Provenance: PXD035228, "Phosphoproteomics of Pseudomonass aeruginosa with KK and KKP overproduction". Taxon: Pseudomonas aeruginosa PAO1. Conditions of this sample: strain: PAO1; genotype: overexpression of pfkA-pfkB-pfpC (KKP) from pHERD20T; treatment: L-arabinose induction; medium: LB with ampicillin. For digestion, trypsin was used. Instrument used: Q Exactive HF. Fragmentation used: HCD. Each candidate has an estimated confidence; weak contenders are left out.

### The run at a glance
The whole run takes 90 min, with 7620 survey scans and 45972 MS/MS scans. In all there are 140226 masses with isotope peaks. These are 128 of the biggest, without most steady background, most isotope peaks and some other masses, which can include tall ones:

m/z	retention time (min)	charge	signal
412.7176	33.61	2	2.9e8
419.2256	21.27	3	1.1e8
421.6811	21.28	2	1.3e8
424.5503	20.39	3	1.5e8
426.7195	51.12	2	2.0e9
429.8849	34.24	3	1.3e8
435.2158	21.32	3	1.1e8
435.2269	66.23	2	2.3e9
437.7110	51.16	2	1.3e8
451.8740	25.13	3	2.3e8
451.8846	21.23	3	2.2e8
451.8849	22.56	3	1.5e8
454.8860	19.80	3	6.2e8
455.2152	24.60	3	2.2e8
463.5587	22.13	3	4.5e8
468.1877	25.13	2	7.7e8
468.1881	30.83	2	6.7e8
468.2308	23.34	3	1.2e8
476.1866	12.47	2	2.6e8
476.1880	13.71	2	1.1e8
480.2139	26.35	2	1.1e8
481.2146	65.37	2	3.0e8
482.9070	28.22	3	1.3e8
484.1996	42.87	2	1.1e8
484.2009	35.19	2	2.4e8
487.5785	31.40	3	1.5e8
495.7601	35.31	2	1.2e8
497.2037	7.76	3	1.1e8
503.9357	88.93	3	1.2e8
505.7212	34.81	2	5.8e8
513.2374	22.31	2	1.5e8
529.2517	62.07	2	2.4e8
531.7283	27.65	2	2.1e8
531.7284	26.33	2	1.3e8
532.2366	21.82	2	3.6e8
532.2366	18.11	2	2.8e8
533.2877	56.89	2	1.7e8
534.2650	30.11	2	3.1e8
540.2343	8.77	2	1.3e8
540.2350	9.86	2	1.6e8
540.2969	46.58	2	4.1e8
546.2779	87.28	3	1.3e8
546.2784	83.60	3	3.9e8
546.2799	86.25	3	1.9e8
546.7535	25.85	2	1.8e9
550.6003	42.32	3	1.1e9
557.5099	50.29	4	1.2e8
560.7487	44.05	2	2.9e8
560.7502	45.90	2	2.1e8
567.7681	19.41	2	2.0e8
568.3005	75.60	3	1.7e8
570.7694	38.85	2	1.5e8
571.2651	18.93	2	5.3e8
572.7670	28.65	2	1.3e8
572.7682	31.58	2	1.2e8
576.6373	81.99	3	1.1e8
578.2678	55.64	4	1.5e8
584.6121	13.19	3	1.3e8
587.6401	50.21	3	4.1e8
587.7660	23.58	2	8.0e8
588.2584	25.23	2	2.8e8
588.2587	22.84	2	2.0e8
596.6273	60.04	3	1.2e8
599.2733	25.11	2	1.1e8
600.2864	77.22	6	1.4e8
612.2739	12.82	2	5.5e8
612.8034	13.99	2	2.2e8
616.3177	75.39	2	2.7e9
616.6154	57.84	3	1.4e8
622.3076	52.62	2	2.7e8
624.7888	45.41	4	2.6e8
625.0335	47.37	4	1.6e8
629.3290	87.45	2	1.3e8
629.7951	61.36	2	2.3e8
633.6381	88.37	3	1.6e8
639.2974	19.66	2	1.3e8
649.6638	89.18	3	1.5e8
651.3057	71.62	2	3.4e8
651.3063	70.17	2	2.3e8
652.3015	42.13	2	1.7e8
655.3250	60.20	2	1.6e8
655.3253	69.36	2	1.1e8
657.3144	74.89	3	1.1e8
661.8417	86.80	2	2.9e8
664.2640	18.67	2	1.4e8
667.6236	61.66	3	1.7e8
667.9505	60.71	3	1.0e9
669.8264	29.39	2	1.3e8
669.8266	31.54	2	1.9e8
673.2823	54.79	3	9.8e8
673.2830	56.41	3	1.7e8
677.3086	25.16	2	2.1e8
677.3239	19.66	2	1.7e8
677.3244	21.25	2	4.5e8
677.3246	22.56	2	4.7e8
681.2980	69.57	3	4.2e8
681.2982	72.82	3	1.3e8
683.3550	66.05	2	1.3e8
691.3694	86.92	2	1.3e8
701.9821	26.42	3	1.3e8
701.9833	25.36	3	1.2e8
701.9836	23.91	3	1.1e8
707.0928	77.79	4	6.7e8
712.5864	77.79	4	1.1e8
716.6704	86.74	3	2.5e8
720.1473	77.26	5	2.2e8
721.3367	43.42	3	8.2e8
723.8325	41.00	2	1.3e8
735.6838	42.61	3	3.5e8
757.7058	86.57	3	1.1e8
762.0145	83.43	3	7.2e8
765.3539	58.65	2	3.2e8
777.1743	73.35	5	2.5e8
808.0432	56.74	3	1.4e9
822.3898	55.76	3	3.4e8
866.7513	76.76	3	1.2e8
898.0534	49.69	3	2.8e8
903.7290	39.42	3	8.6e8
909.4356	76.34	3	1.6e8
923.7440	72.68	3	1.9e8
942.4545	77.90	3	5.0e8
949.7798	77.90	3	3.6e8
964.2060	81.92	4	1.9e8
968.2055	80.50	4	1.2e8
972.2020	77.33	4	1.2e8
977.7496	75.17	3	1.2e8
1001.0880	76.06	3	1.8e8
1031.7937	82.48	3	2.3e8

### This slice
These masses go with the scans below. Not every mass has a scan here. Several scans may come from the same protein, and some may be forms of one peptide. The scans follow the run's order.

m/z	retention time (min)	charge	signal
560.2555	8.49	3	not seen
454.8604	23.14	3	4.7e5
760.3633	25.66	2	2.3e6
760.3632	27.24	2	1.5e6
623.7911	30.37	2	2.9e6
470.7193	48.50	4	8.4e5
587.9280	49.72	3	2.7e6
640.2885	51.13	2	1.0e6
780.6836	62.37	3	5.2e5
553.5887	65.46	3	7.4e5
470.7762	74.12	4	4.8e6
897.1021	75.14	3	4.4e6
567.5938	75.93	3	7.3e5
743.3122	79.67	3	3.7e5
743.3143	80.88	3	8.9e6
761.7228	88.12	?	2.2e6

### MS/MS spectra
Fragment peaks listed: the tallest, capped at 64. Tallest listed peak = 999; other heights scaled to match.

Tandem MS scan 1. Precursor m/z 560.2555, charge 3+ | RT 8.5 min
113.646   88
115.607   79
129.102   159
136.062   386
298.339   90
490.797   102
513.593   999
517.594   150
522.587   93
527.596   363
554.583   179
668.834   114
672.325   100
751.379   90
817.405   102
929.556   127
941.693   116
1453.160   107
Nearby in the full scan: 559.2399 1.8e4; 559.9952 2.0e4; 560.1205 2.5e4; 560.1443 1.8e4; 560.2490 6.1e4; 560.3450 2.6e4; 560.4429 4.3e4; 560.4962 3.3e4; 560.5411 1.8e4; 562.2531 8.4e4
Leading candidate: no confident match

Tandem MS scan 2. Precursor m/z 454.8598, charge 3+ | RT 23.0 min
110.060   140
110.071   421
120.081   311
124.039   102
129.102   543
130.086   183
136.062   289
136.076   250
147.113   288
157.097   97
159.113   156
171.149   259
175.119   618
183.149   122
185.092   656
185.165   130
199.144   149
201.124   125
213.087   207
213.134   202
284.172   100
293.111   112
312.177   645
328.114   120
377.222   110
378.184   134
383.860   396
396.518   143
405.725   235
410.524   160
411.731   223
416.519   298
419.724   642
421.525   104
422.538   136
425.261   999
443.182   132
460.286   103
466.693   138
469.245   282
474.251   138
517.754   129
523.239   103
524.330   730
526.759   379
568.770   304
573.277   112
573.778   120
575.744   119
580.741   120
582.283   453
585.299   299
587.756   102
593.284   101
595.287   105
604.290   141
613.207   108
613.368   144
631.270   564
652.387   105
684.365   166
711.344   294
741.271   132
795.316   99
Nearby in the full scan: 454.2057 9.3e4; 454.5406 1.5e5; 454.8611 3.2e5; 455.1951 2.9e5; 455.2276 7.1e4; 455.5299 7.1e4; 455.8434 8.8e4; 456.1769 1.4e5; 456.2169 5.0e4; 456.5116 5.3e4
Leading candidate: DPDDS(ph)TQVIHR (fairly confident)
Explained peaks:
175.119,y1
312.177,y2
425.261,y3
213.134,y3^2+
524.330,y4
652.387,y5
377.222,y6^2+
575.744,y9^2+
416.519,y10^3+
213.087,b2
328.114,b3
411.731,y7-H3PO4^2+
469.245,y8-H3PO4^2+
526.759,y9-H3PO4^2+
613.207,b6-H3PO4
741.271,b7-H3PO4
185.092,a2
110.071,imm(H)

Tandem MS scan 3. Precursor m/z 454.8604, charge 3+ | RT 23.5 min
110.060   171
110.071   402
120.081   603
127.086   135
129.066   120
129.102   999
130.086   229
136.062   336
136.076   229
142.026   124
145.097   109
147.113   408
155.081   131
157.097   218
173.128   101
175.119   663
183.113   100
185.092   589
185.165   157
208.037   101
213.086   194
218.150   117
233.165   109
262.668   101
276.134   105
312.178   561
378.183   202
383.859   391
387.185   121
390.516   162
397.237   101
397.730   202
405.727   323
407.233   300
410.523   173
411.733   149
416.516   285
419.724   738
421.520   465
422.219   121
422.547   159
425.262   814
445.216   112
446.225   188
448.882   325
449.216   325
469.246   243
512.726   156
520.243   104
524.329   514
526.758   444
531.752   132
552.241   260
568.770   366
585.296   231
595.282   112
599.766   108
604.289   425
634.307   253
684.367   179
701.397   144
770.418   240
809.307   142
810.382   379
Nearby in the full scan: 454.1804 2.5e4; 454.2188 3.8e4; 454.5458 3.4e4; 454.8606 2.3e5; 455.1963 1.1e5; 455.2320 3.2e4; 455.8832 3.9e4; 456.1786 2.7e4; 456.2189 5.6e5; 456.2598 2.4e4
Same precursor as scan 2. The peaks in common include scan 2's b2, y1, y2, y3, y4 and y10^3+.
Leading candidate: DPDDS(ph)TQVIHR (tentative); else DPDDST(ph)QVIHR (doubtful)
Explained peaks for the leading candidate:
175.119,y1
312.178,y2
425.262,y3
524.329,y4
262.668,y4^2+
416.516,y10^3+
213.086,b2
411.733,y7-H3PO4^2+
469.246,y8-H3PO4^2+
526.758,y9-H3PO4^2+
185.092,a2
110.071,imm(H)

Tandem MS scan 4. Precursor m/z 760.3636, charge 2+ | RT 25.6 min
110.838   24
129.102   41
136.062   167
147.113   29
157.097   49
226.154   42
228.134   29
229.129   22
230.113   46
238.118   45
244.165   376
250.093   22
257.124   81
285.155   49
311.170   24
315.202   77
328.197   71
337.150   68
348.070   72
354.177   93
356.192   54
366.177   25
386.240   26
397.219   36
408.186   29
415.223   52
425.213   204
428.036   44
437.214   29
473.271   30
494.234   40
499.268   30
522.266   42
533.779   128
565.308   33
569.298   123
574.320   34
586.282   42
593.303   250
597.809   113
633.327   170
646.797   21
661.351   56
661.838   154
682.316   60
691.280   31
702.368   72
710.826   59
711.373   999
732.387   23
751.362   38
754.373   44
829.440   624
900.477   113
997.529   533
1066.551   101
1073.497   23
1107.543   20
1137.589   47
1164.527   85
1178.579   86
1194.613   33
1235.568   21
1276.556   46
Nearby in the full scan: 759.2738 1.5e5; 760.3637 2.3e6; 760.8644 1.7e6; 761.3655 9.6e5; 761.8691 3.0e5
Leading candidate: VGAGAS(ph)PAPASTSAAPK (confident)
Explained peaks:
147.113,y1
244.165,y2
315.202,y3
386.240,y4
473.271,y5
574.320,y6
661.351,y7
732.387,y8
829.440,y9
415.223,y9^2+
900.477,y10
997.529,y11
499.268,y11^2+
1164.527,y12
1235.568,y13
646.797,y14^2+
682.316,y15^2+
710.826,y16^2+
157.097,b2
228.134,b3
285.155,b4
356.192,b5
691.280,b8
1276.556,b15
226.154,y2-H2O
1066.551,y12-H3PO4
533.779,y12-H3PO4^2+
1137.589,y13-H3PO4
569.298,y13-H3PO4^2+
1194.613,y14-H3PO4
597.809,y14-H3PO4^2+
633.327,y15-H3PO4^2+
661.838,y16-H3PO4^2+
425.213,b6-H3PO4
522.266,b7-H3PO4
593.303,b8-H3PO4
1107.543,b14-H3PO4
1178.579,b15-H3PO4
129.102,a2
328.197,a5
711.373,prec-H3PO4^2+
230.113,int SAA
257.124,int GAGA

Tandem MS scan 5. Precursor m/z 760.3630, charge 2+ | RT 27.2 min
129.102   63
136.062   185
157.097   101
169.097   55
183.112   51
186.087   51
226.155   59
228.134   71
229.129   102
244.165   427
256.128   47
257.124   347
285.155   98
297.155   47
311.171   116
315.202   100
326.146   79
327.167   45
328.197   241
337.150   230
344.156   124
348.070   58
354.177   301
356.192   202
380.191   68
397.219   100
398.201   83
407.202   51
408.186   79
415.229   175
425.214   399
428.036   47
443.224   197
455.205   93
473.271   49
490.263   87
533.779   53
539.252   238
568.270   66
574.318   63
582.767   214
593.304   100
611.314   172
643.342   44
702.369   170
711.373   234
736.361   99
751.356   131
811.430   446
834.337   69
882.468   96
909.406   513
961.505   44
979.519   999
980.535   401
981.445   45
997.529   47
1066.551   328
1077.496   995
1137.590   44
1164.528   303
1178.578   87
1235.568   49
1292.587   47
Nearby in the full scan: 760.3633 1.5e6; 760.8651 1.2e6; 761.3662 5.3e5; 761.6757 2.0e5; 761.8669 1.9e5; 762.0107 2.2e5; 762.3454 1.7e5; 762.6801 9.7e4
The same precursor as scan 4, but 2 min later. A modification may sit on another residue here, which would move the fragments between the two sites. Recurring here: that scan's b4, b5, y2, y3, y5, y6, y12 and y13.
Leading candidate: VGAGASPAPAS(ph)TSAAPK (fairly confident)
Explained peaks:
244.165,y2
315.202,y3
473.271,y5
574.318,y6
909.406,y9
455.205,y9^2+
1077.496,y11
539.252,y11^2+
1164.528,y12
582.767,y12^2+
1235.568,y13
1292.587,y14
157.097,b2
228.134,b3
285.155,b4
356.192,b5
443.224,b6
611.314,b8
226.155,y2-H2O
643.342,y7-H3PO4
811.430,y9-H3PO4
882.468,y10-H3PO4
979.519,y11-H3PO4
490.263,y11-H3PO4^2+
1066.551,y12-H3PO4
533.779,y12-H3PO4^2+
1137.590,y13-H3PO4
425.214,b6-H2O
593.304,b8-H2O
1178.578,b15-H3PO4
129.102,a2
328.197,a5
415.229,a6
711.373,prec-H3PO4^2+
751.356,prec-H2O^2+
169.097,int PA
186.087,int GAG
256.128,int ASP
257.124,int GAGA
327.167,int ASPA

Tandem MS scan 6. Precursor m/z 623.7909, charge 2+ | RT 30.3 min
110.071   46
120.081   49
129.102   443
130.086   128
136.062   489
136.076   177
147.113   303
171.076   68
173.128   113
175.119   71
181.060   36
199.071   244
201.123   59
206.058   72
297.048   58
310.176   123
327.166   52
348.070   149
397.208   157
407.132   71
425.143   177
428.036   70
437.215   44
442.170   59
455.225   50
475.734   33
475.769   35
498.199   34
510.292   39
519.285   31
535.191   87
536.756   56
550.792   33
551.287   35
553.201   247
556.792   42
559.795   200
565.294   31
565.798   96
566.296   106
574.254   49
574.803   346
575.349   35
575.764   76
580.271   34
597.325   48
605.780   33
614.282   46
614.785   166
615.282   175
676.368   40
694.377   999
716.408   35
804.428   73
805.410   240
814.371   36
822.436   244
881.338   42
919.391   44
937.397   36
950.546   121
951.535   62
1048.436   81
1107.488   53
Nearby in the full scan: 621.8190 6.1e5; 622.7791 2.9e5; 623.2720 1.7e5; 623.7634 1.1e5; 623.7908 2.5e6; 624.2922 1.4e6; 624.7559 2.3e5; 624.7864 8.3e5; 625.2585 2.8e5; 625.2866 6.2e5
Leading candidate: (ac)-S(ph)SKQPSLSYK (leaning); else (ac)-SS(ph)KQPSLSYK (doubtful)
Explained peaks for the leading candidate:
147.113,y1
310.176,y2
397.208,y3
510.292,y4
597.325,y5
694.377,y6
822.436,y7
475.769,y8^2+
519.285,y9^2+
297.048,b2
425.143,b3
553.201,b4
937.397,b8
129.102,y1-H2O
130.086,y1-NH3
676.368,y6-H2O
804.428,y7-H2O
805.410,y7-NH3
199.071,b2-H3PO4
327.166,b3-H3PO4
407.132,b3-H2O
455.225,b4-H3PO4
535.191,b4-H2O
919.391,b8-H2O
574.803,prec-H3PO4^2+
614.785,prec-H2O^2+
173.128,int SL-CO
201.123,int SL
136.076,imm(Y)
615.282,prec-H2O^2+ isotope

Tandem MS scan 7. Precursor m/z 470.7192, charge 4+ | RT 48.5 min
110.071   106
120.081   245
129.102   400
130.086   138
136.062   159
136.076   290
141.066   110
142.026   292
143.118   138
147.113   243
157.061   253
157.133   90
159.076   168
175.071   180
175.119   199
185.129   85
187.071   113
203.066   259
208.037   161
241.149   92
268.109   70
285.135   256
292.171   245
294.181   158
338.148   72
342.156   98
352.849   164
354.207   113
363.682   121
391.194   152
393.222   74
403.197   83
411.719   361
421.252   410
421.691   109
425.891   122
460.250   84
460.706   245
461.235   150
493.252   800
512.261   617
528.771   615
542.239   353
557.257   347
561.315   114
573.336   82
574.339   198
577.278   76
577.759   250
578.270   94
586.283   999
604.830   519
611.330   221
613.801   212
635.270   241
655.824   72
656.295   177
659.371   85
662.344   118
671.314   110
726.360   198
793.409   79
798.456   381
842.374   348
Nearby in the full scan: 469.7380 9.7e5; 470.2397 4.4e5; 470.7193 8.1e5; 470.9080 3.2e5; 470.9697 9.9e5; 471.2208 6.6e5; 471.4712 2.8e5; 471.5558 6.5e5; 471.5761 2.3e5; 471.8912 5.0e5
Leading candidate: FHGLGVDAYDRLS(ph)HGR (confident)
Explained peaks:
175.119,y1
403.197,y6^2+
460.706,y7^2+
542.239,y8^2+
577.759,y9^2+
635.270,y10^2+
578.270,y15^3+
285.135,b2
342.156,b3
512.261,b5
611.330,b6
726.360,b7
363.682,b7^2+
354.207,y6-H3PO4^2+
411.719,y7-H3PO4^2+
493.252,y8-H3PO4^2+
528.771,y9-H3PO4^2+
586.283,y10-H3PO4^2+
159.076,int DA-CO
187.071,int DA
110.071,imm(H)
120.081,imm(F)
136.076,imm(Y)

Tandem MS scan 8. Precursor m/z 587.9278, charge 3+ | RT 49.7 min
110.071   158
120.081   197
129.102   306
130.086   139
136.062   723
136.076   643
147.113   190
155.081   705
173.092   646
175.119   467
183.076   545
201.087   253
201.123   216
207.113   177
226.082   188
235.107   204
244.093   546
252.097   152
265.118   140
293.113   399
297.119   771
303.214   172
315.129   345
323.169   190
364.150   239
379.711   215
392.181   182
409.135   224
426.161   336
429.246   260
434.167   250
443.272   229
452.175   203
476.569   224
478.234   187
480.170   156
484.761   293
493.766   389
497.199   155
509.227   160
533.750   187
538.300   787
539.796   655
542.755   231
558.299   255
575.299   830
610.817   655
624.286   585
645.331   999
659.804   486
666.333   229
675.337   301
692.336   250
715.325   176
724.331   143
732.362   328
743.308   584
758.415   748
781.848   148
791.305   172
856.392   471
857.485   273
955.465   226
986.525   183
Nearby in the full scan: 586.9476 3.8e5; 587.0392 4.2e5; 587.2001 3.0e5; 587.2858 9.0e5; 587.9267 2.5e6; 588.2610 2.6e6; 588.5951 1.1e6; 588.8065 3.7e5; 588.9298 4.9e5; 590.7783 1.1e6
Leading candidate: EANEAYEVLSDAS(ph)KR (confident)
Explained peaks:
175.119,y1
303.214,y2
743.308,y6
856.392,y7
955.465,y8
478.234,y8^2+
542.755,y9^2+
624.286,y10^2+
659.804,y11^2+
724.331,y12^2+
201.087,b2
315.129,b3
443.272,y4-H3PO4
558.299,y5-H3PO4
645.331,y6-H3PO4
323.169,y6-H3PO4^2+
758.415,y7-H3PO4
379.711,y7-H3PO4^2+
857.485,y8-H3PO4
429.246,y8-H3PO4^2+
986.525,y9-H3PO4
493.766,y9-H3PO4^2+
533.750,y9-H2O^2+
575.299,y10-H3PO4^2+
610.817,y11-H3PO4^2+
675.337,y12-H3PO4^2+
715.325,y12-H2O^2+
732.362,y13-H3PO4^2+
183.076,b2-H2O
297.119,b3-H2O
426.161,b4-H2O
497.199,b5-H2O
173.092,a2
201.123,int LS
207.113,int AY-CO
226.082,int NE-H2O
235.107,int AY
244.093,int NE
265.118,int YE-CO
293.113,int YE
364.150,int EAY
392.181,int YEV
136.076,imm(Y)

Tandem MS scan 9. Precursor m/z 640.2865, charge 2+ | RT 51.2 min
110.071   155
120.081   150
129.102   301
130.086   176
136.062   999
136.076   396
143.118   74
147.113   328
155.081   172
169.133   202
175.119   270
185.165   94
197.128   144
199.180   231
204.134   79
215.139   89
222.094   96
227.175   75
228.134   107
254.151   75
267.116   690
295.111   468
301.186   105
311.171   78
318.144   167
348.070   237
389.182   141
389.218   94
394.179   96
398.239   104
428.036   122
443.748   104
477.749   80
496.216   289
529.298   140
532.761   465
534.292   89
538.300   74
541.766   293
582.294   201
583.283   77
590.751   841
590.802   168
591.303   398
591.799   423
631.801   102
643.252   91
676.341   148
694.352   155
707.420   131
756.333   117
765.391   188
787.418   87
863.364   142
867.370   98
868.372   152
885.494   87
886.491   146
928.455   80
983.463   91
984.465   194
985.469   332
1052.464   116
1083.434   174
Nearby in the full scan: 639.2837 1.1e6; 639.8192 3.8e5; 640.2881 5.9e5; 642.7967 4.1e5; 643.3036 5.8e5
Leading candidate: VPGYAS(ph)SSLYR (tentative); else VPGYASS(ph)SLYR (tentative)
Explained peaks for the leading candidate:
175.119,y1
538.300,y4
863.364,y7
1083.434,y9
590.751,y10^2+
197.128,b2
254.151,b3
694.352,y6-H3PO4
765.391,y7-H3PO4
928.455,y8-H3PO4
985.469,y9-H3PO4
541.766,y10-H3PO4^2+
169.133,a2
591.303,prec-H3PO4^2+
318.144,int PGY
389.182,int PGYA
136.076,imm(Y)
591.799,prec-H3PO4^2+ isotope

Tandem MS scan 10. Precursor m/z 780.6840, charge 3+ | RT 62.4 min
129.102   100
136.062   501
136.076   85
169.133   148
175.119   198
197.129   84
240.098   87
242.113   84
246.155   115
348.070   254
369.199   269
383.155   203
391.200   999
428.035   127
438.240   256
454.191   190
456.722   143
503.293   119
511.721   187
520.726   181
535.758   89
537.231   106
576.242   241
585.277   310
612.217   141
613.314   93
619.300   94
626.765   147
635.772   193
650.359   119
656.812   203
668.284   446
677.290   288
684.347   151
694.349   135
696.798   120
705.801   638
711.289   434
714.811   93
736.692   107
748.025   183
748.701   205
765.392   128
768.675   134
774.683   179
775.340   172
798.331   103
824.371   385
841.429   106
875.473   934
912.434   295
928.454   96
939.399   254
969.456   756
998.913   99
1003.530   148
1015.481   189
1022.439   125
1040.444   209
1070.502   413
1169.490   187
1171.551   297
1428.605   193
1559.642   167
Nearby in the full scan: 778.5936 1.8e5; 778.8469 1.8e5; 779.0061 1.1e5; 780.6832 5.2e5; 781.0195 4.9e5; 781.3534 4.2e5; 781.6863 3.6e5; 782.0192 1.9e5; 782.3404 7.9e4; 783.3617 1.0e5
Leading candidate: (ac)-M(ox)RS(ph)VVLDTETTGMPVTDGHR (confident)
Explained peaks:
175.119,y1
369.199,y3
585.277,y5
684.347,y6
391.200,y7^2+
912.434,y8
456.722,y8^2+
969.456,y9
1070.502,y10
535.758,y10^2+
1171.551,y11
612.217,b4
711.289,b5
824.371,b6
939.399,b7
1040.444,b8
520.726,b8^2+
1169.490,b9
635.772,b10^2+
1428.605,b12
714.811,b12^2+
1559.642,b13
613.314,b5-H3PO4
841.429,b7-H3PO4
1022.439,b8-H2O
511.721,b8-H2O^2+
576.242,b9-H2O^2+
626.765,b10-H2O^2+
677.290,b11-H2O^2+
705.801,b12-H2O^2+
748.025,prec-H3PO4^3+
774.683,prec-H2O^3+
169.133,int PV-CO
197.129,int PV

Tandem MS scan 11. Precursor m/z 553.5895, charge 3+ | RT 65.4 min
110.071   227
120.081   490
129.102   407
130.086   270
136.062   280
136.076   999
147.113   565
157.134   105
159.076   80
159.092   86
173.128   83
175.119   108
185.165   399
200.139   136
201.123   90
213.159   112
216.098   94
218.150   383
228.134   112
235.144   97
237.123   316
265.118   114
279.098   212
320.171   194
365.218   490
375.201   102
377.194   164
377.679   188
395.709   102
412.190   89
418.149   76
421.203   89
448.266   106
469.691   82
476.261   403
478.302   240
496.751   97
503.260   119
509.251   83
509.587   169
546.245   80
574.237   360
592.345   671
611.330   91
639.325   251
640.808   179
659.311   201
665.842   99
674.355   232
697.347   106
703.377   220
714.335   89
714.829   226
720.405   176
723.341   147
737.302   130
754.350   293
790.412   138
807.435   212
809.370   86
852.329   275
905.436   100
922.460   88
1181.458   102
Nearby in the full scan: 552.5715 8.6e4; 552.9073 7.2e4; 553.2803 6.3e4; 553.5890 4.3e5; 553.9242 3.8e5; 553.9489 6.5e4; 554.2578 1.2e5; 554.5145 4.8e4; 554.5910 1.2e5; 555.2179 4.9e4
Leading candidate: S(ph)LHGVYDSQNIFAK (confident)
Explained peaks:
147.113,y1
218.150,y2
365.218,y3
478.302,y4
592.345,y5
720.405,y6
807.435,y7
922.460,y8
418.149,b3
574.237,b5
737.302,b6
852.329,b7
1181.458,b10
129.102,y1-H2O
130.086,y1-NH3
200.139,y2-H2O
201.123,y2-NH3
703.377,y6-NH3
790.412,y7-NH3
395.709,y7-NH3^2+
905.436,y8-NH3
320.171,b3-H3PO4
377.194,b4-H3PO4
476.261,b5-H3PO4
639.325,b6-H3PO4
754.350,b7-H3PO4
377.679,b7-H3PO4^2+
546.245,a5
216.098,int SQ
228.134,int NI
279.098,int YD
375.201,int NIF
503.260,int QNIF
110.071,imm(H)
120.081,imm(F)
136.076,imm(Y)

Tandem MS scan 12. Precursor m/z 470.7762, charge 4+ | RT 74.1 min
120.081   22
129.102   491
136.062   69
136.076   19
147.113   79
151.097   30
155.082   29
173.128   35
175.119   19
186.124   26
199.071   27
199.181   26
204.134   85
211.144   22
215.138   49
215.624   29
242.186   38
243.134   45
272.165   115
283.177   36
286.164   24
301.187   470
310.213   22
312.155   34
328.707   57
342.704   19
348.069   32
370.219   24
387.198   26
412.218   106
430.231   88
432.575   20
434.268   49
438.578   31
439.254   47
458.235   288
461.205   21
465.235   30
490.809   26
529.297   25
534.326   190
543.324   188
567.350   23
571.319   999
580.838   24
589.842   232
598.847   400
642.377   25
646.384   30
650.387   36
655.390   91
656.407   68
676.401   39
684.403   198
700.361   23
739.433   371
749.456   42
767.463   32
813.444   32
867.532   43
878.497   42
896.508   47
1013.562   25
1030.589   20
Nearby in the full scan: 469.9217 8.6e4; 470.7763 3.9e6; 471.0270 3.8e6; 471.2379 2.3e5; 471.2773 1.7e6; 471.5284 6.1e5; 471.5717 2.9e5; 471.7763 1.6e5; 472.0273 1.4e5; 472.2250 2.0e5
Leading candidate: TREALIESLKPLVEPGK (confident)
Explained peaks:
147.113,y1
204.134,y2
301.187,y3
151.097,y3^2+
430.231,y4
529.297,y5
642.377,y6
739.433,y7
370.219,y7^2+
867.532,y8
434.268,y8^2+
490.809,y9^2+
534.326,y10^2+
598.847,y11^2+
655.390,y12^2+
387.198,b3
458.235,b4
571.319,b5
286.164,b5^2+
684.403,b6
342.704,b6^2+
813.444,b7
1013.562,b9
676.401,b12^2+
129.102,y1-H2O
186.124,y2-H2O
283.177,y3-H2O
412.218,y4-H2O
589.842,y11-H2O^2+
646.384,y12-H2O^2+
543.324,a5
656.407,a6
155.082,int PG
211.144,int PL
215.138,int IE-CO
242.186,int LK
243.134,int IE
310.213,int PLV
439.254,int PLVE

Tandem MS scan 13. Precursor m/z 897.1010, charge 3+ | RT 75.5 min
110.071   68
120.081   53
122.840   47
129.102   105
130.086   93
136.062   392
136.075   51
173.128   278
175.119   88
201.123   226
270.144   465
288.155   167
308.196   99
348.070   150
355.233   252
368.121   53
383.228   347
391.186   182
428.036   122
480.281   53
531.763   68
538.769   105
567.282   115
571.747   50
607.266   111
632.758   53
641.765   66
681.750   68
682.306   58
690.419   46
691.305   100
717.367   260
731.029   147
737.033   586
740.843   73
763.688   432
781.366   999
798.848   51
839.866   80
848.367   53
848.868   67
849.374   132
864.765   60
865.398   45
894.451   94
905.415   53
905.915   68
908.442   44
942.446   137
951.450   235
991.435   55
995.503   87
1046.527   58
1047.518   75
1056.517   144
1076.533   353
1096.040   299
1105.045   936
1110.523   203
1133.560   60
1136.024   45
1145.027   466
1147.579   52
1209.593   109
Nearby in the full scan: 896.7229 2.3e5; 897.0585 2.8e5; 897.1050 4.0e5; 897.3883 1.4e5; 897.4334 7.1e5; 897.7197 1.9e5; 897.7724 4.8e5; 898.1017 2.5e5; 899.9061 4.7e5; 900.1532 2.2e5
Leading candidate: SISLPPLPSATSSS(ph)HAPASSSSVGASAR (doubtful); else SISLPPLPSATSS(ph)SHAPASSSSVGASAR (doubtful); else SISLPPLPSATS(ph)SSHAPASSSSVGASAR (doubtful); else SISLPPLPSAT(ph)SSSHAPASSSSVGASAR (doubtful)
Explained peaks for the leading candidate:
175.119,y1
908.442,y10
1076.533,y12
538.769,y12^2+
991.435,y21^2+
1145.027,y24^2+
201.123,b2
288.155,b3
942.446,y21-H3PO4^2+
1047.518,y23-H3PO4^2+
1096.040,y24-H3PO4^2+
1136.024,y24-H2O^2+
270.144,b3-H2O
383.228,b4-H2O
480.281,b5-H2O
690.419,b7-H2O
173.128,a2
308.196,int LPP
110.071,imm(H)

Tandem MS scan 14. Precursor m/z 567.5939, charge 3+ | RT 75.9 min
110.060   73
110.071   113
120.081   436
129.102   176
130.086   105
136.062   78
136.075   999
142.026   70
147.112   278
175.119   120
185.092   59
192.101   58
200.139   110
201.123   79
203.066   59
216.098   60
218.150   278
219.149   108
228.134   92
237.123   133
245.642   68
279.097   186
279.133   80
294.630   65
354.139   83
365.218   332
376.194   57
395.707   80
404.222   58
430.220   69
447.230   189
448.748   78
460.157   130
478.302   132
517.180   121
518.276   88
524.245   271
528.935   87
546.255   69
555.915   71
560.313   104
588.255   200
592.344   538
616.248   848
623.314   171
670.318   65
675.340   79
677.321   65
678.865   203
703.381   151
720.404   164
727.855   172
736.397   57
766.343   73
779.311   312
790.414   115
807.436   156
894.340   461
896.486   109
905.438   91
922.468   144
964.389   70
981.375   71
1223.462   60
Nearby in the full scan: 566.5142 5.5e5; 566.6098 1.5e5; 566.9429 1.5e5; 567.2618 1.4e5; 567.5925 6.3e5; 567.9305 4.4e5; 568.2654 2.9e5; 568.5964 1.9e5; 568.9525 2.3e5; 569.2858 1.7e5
Against scan 11, the neutral mass is about 42.01 Da heavier. Shared peaks include that scan's y1, y2, y3, y4, y5, y6, y7 and y8. Moved by the same mass: that scan's b3 to 460.157, b5 to 616.248, b6 to 779.311, b7 to 894.340, b10 to 1223.462.
Leading candidate: (ac)-S(ph)LHGVYDSQNIFAK (confident)
Explained peaks:
147.112,y1
218.150,y2
365.218,y3
478.302,y4
592.344,y5
720.404,y6
807.436,y7
404.222,y7^2+
922.468,y8
460.157,b3
517.180,b4
616.248,b5
779.311,b6
894.340,b7
981.375,b8
1223.462,b10
129.102,y1-H2O
130.086,y1-NH3
200.139,y2-H2O
201.123,y2-NH3
703.381,y6-NH3
790.414,y7-NH3
395.707,y7-NH3^2+
905.438,y8-NH3
518.276,b5-H3PO4
588.255,a5
203.066,int DS
216.098,int SQ
228.134,int NI
279.097,int YD
110.071,imm(H)
120.081,imm(F)
136.075,imm(Y)

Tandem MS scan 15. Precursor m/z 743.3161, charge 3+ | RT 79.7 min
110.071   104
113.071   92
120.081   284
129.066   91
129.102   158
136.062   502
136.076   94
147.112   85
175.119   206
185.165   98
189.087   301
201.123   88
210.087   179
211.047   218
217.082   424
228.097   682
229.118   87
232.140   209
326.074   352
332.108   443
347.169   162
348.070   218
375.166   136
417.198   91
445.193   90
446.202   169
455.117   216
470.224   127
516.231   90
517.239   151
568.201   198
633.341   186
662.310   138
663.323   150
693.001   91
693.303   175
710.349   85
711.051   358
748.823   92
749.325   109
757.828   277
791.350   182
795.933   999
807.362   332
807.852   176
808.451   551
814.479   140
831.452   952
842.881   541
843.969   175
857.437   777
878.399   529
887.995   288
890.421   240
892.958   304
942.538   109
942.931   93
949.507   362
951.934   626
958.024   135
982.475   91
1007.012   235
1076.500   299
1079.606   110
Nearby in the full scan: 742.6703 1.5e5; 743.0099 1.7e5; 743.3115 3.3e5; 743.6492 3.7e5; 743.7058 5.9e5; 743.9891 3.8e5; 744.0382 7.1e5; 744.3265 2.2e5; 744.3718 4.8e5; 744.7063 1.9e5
Leading candidate: S(ph)SAFAAVEGDHWVESLDDGR (leaning); else SS(ph)AFAAVEGDHWVESLDDGR (doubtful)
Explained peaks for the leading candidate:
175.119,y1
232.140,y2
347.169,y3
662.310,y6
791.350,y7
890.421,y8
1076.500,y9
693.303,y12^2+
757.828,y13^2+
807.362,y14^2+
842.881,y15^2+
878.399,y16^2+
951.934,y17^2+
326.074,b3
748.823,y13-H2O^2+
942.931,y17-H2O^2+
228.097,b3-H3PO4
375.166,b4-H3PO4
446.202,b5-H3PO4
517.239,b6-H3PO4
445.193,int ESLD
110.071,imm(H)
120.081,imm(F)
749.325,y13-H2O^2+ isotope

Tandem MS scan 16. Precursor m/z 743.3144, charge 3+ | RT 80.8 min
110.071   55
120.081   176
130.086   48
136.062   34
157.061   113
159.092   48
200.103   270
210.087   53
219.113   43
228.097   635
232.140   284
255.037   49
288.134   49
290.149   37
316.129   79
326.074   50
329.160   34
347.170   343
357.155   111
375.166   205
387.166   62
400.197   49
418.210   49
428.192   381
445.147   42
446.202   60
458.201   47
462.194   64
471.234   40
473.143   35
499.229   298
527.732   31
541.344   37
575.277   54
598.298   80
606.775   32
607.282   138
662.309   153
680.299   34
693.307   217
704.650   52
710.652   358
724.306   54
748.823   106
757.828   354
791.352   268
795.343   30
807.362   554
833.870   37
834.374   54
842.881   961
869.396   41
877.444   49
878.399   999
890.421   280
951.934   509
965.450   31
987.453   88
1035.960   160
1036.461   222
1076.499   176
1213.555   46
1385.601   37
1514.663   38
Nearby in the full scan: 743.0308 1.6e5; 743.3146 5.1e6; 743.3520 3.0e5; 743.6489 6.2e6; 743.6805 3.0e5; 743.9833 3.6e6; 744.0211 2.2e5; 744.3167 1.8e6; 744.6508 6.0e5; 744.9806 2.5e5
Leading candidate: S(ph)SAFAAVEGDHWVESLDDGR (tentative); else SS(ph)AFAAVEGDHWVESLDDGR (tentative)
Explained peaks for the leading candidate:
232.140,y2
347.170,y3
462.194,y4
575.277,y5
662.309,y6
791.352,y7
890.421,y8
1076.499,y9
1213.555,y10
607.282,y10^2+
1385.601,y12
693.307,y12^2+
757.828,y13^2+
807.362,y14^2+
842.881,y15^2+
878.399,y16^2+
951.934,y17^2+
987.453,y18^2+
255.037,b2
326.074,b3
473.143,b4
329.160,y3-H2O
748.823,y13-H2O^2+
833.870,y15-H2O^2+
834.374,y15-NH3^2+
869.396,y16-H2O^2+
157.061,b2-H3PO4
228.097,b3-H3PO4
375.166,b4-H3PO4
446.202,b5-H3PO4
527.732,b11-H3PO4^2+
445.147,a4
710.652,prec-H3PO4^3+
219.113,int AF
290.149,int AFA
110.071,imm(H)
120.081,imm(F)
159.092,imm(W)

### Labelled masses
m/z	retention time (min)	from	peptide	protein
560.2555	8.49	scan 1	unassigned	-
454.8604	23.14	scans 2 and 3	DPDDS(ph)TQVIHR	PA5475
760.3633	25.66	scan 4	VGAGAS(ph)PAPASTSAAPK	cheB1
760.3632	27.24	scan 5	VGAGASPAPAS(ph)TSAAPK	cheB1
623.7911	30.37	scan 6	(ac)-S(ph)SKQPSLSYK (site uncertain)	purM
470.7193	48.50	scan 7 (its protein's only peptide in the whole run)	FHGLGVDAYDRLS(ph)HGR	arnB (rests on one peptide)
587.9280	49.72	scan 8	EANEAYEVLSDAS(ph)KR	dnaJ
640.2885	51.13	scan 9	VPGYAS(ph)SSLYR (site uncertain)	exsD
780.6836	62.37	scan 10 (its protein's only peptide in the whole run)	(ac)-M(ox)RS(ph)VVLDTETTGMPVTDGHR	dnaQ (rests on one peptide)
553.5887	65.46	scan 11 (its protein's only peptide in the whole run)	S(ph)LHGVYDSQNIFAK	Probable HIT family protein (Q9HYU8) (rests on one peptide)
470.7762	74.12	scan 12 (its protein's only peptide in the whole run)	TREALIESLKPLVEPGK	D-2-hydroxyglutarate dehydrogenase (Q9I6H4) (rests on one peptide)
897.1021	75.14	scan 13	SISLPPLPSATSSS(ph)HAPASSSSVGASAR (only a guess)	cheB1, if the peptide is right
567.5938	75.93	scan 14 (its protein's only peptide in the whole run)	(ac)-S(ph)LHGVYDSQNIFAK	Probable HIT family protein (Q9HYU8) (rests on one peptide)
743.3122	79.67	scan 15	S(ph)SAFAAVEGDHWVESLDDGR (site uncertain)	PA5475
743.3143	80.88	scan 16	S(ph)SAFAAVEGDHWVESLDDGR (site uncertain)	PA5475
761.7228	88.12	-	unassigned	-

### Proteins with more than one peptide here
- Scans 2, 3, 15 and 16: 2 peptides of Acetyltransferase PA5475 (PA5475, Q9HT95). These scans cover residues 10-29 and 173-183 of its 186 residues.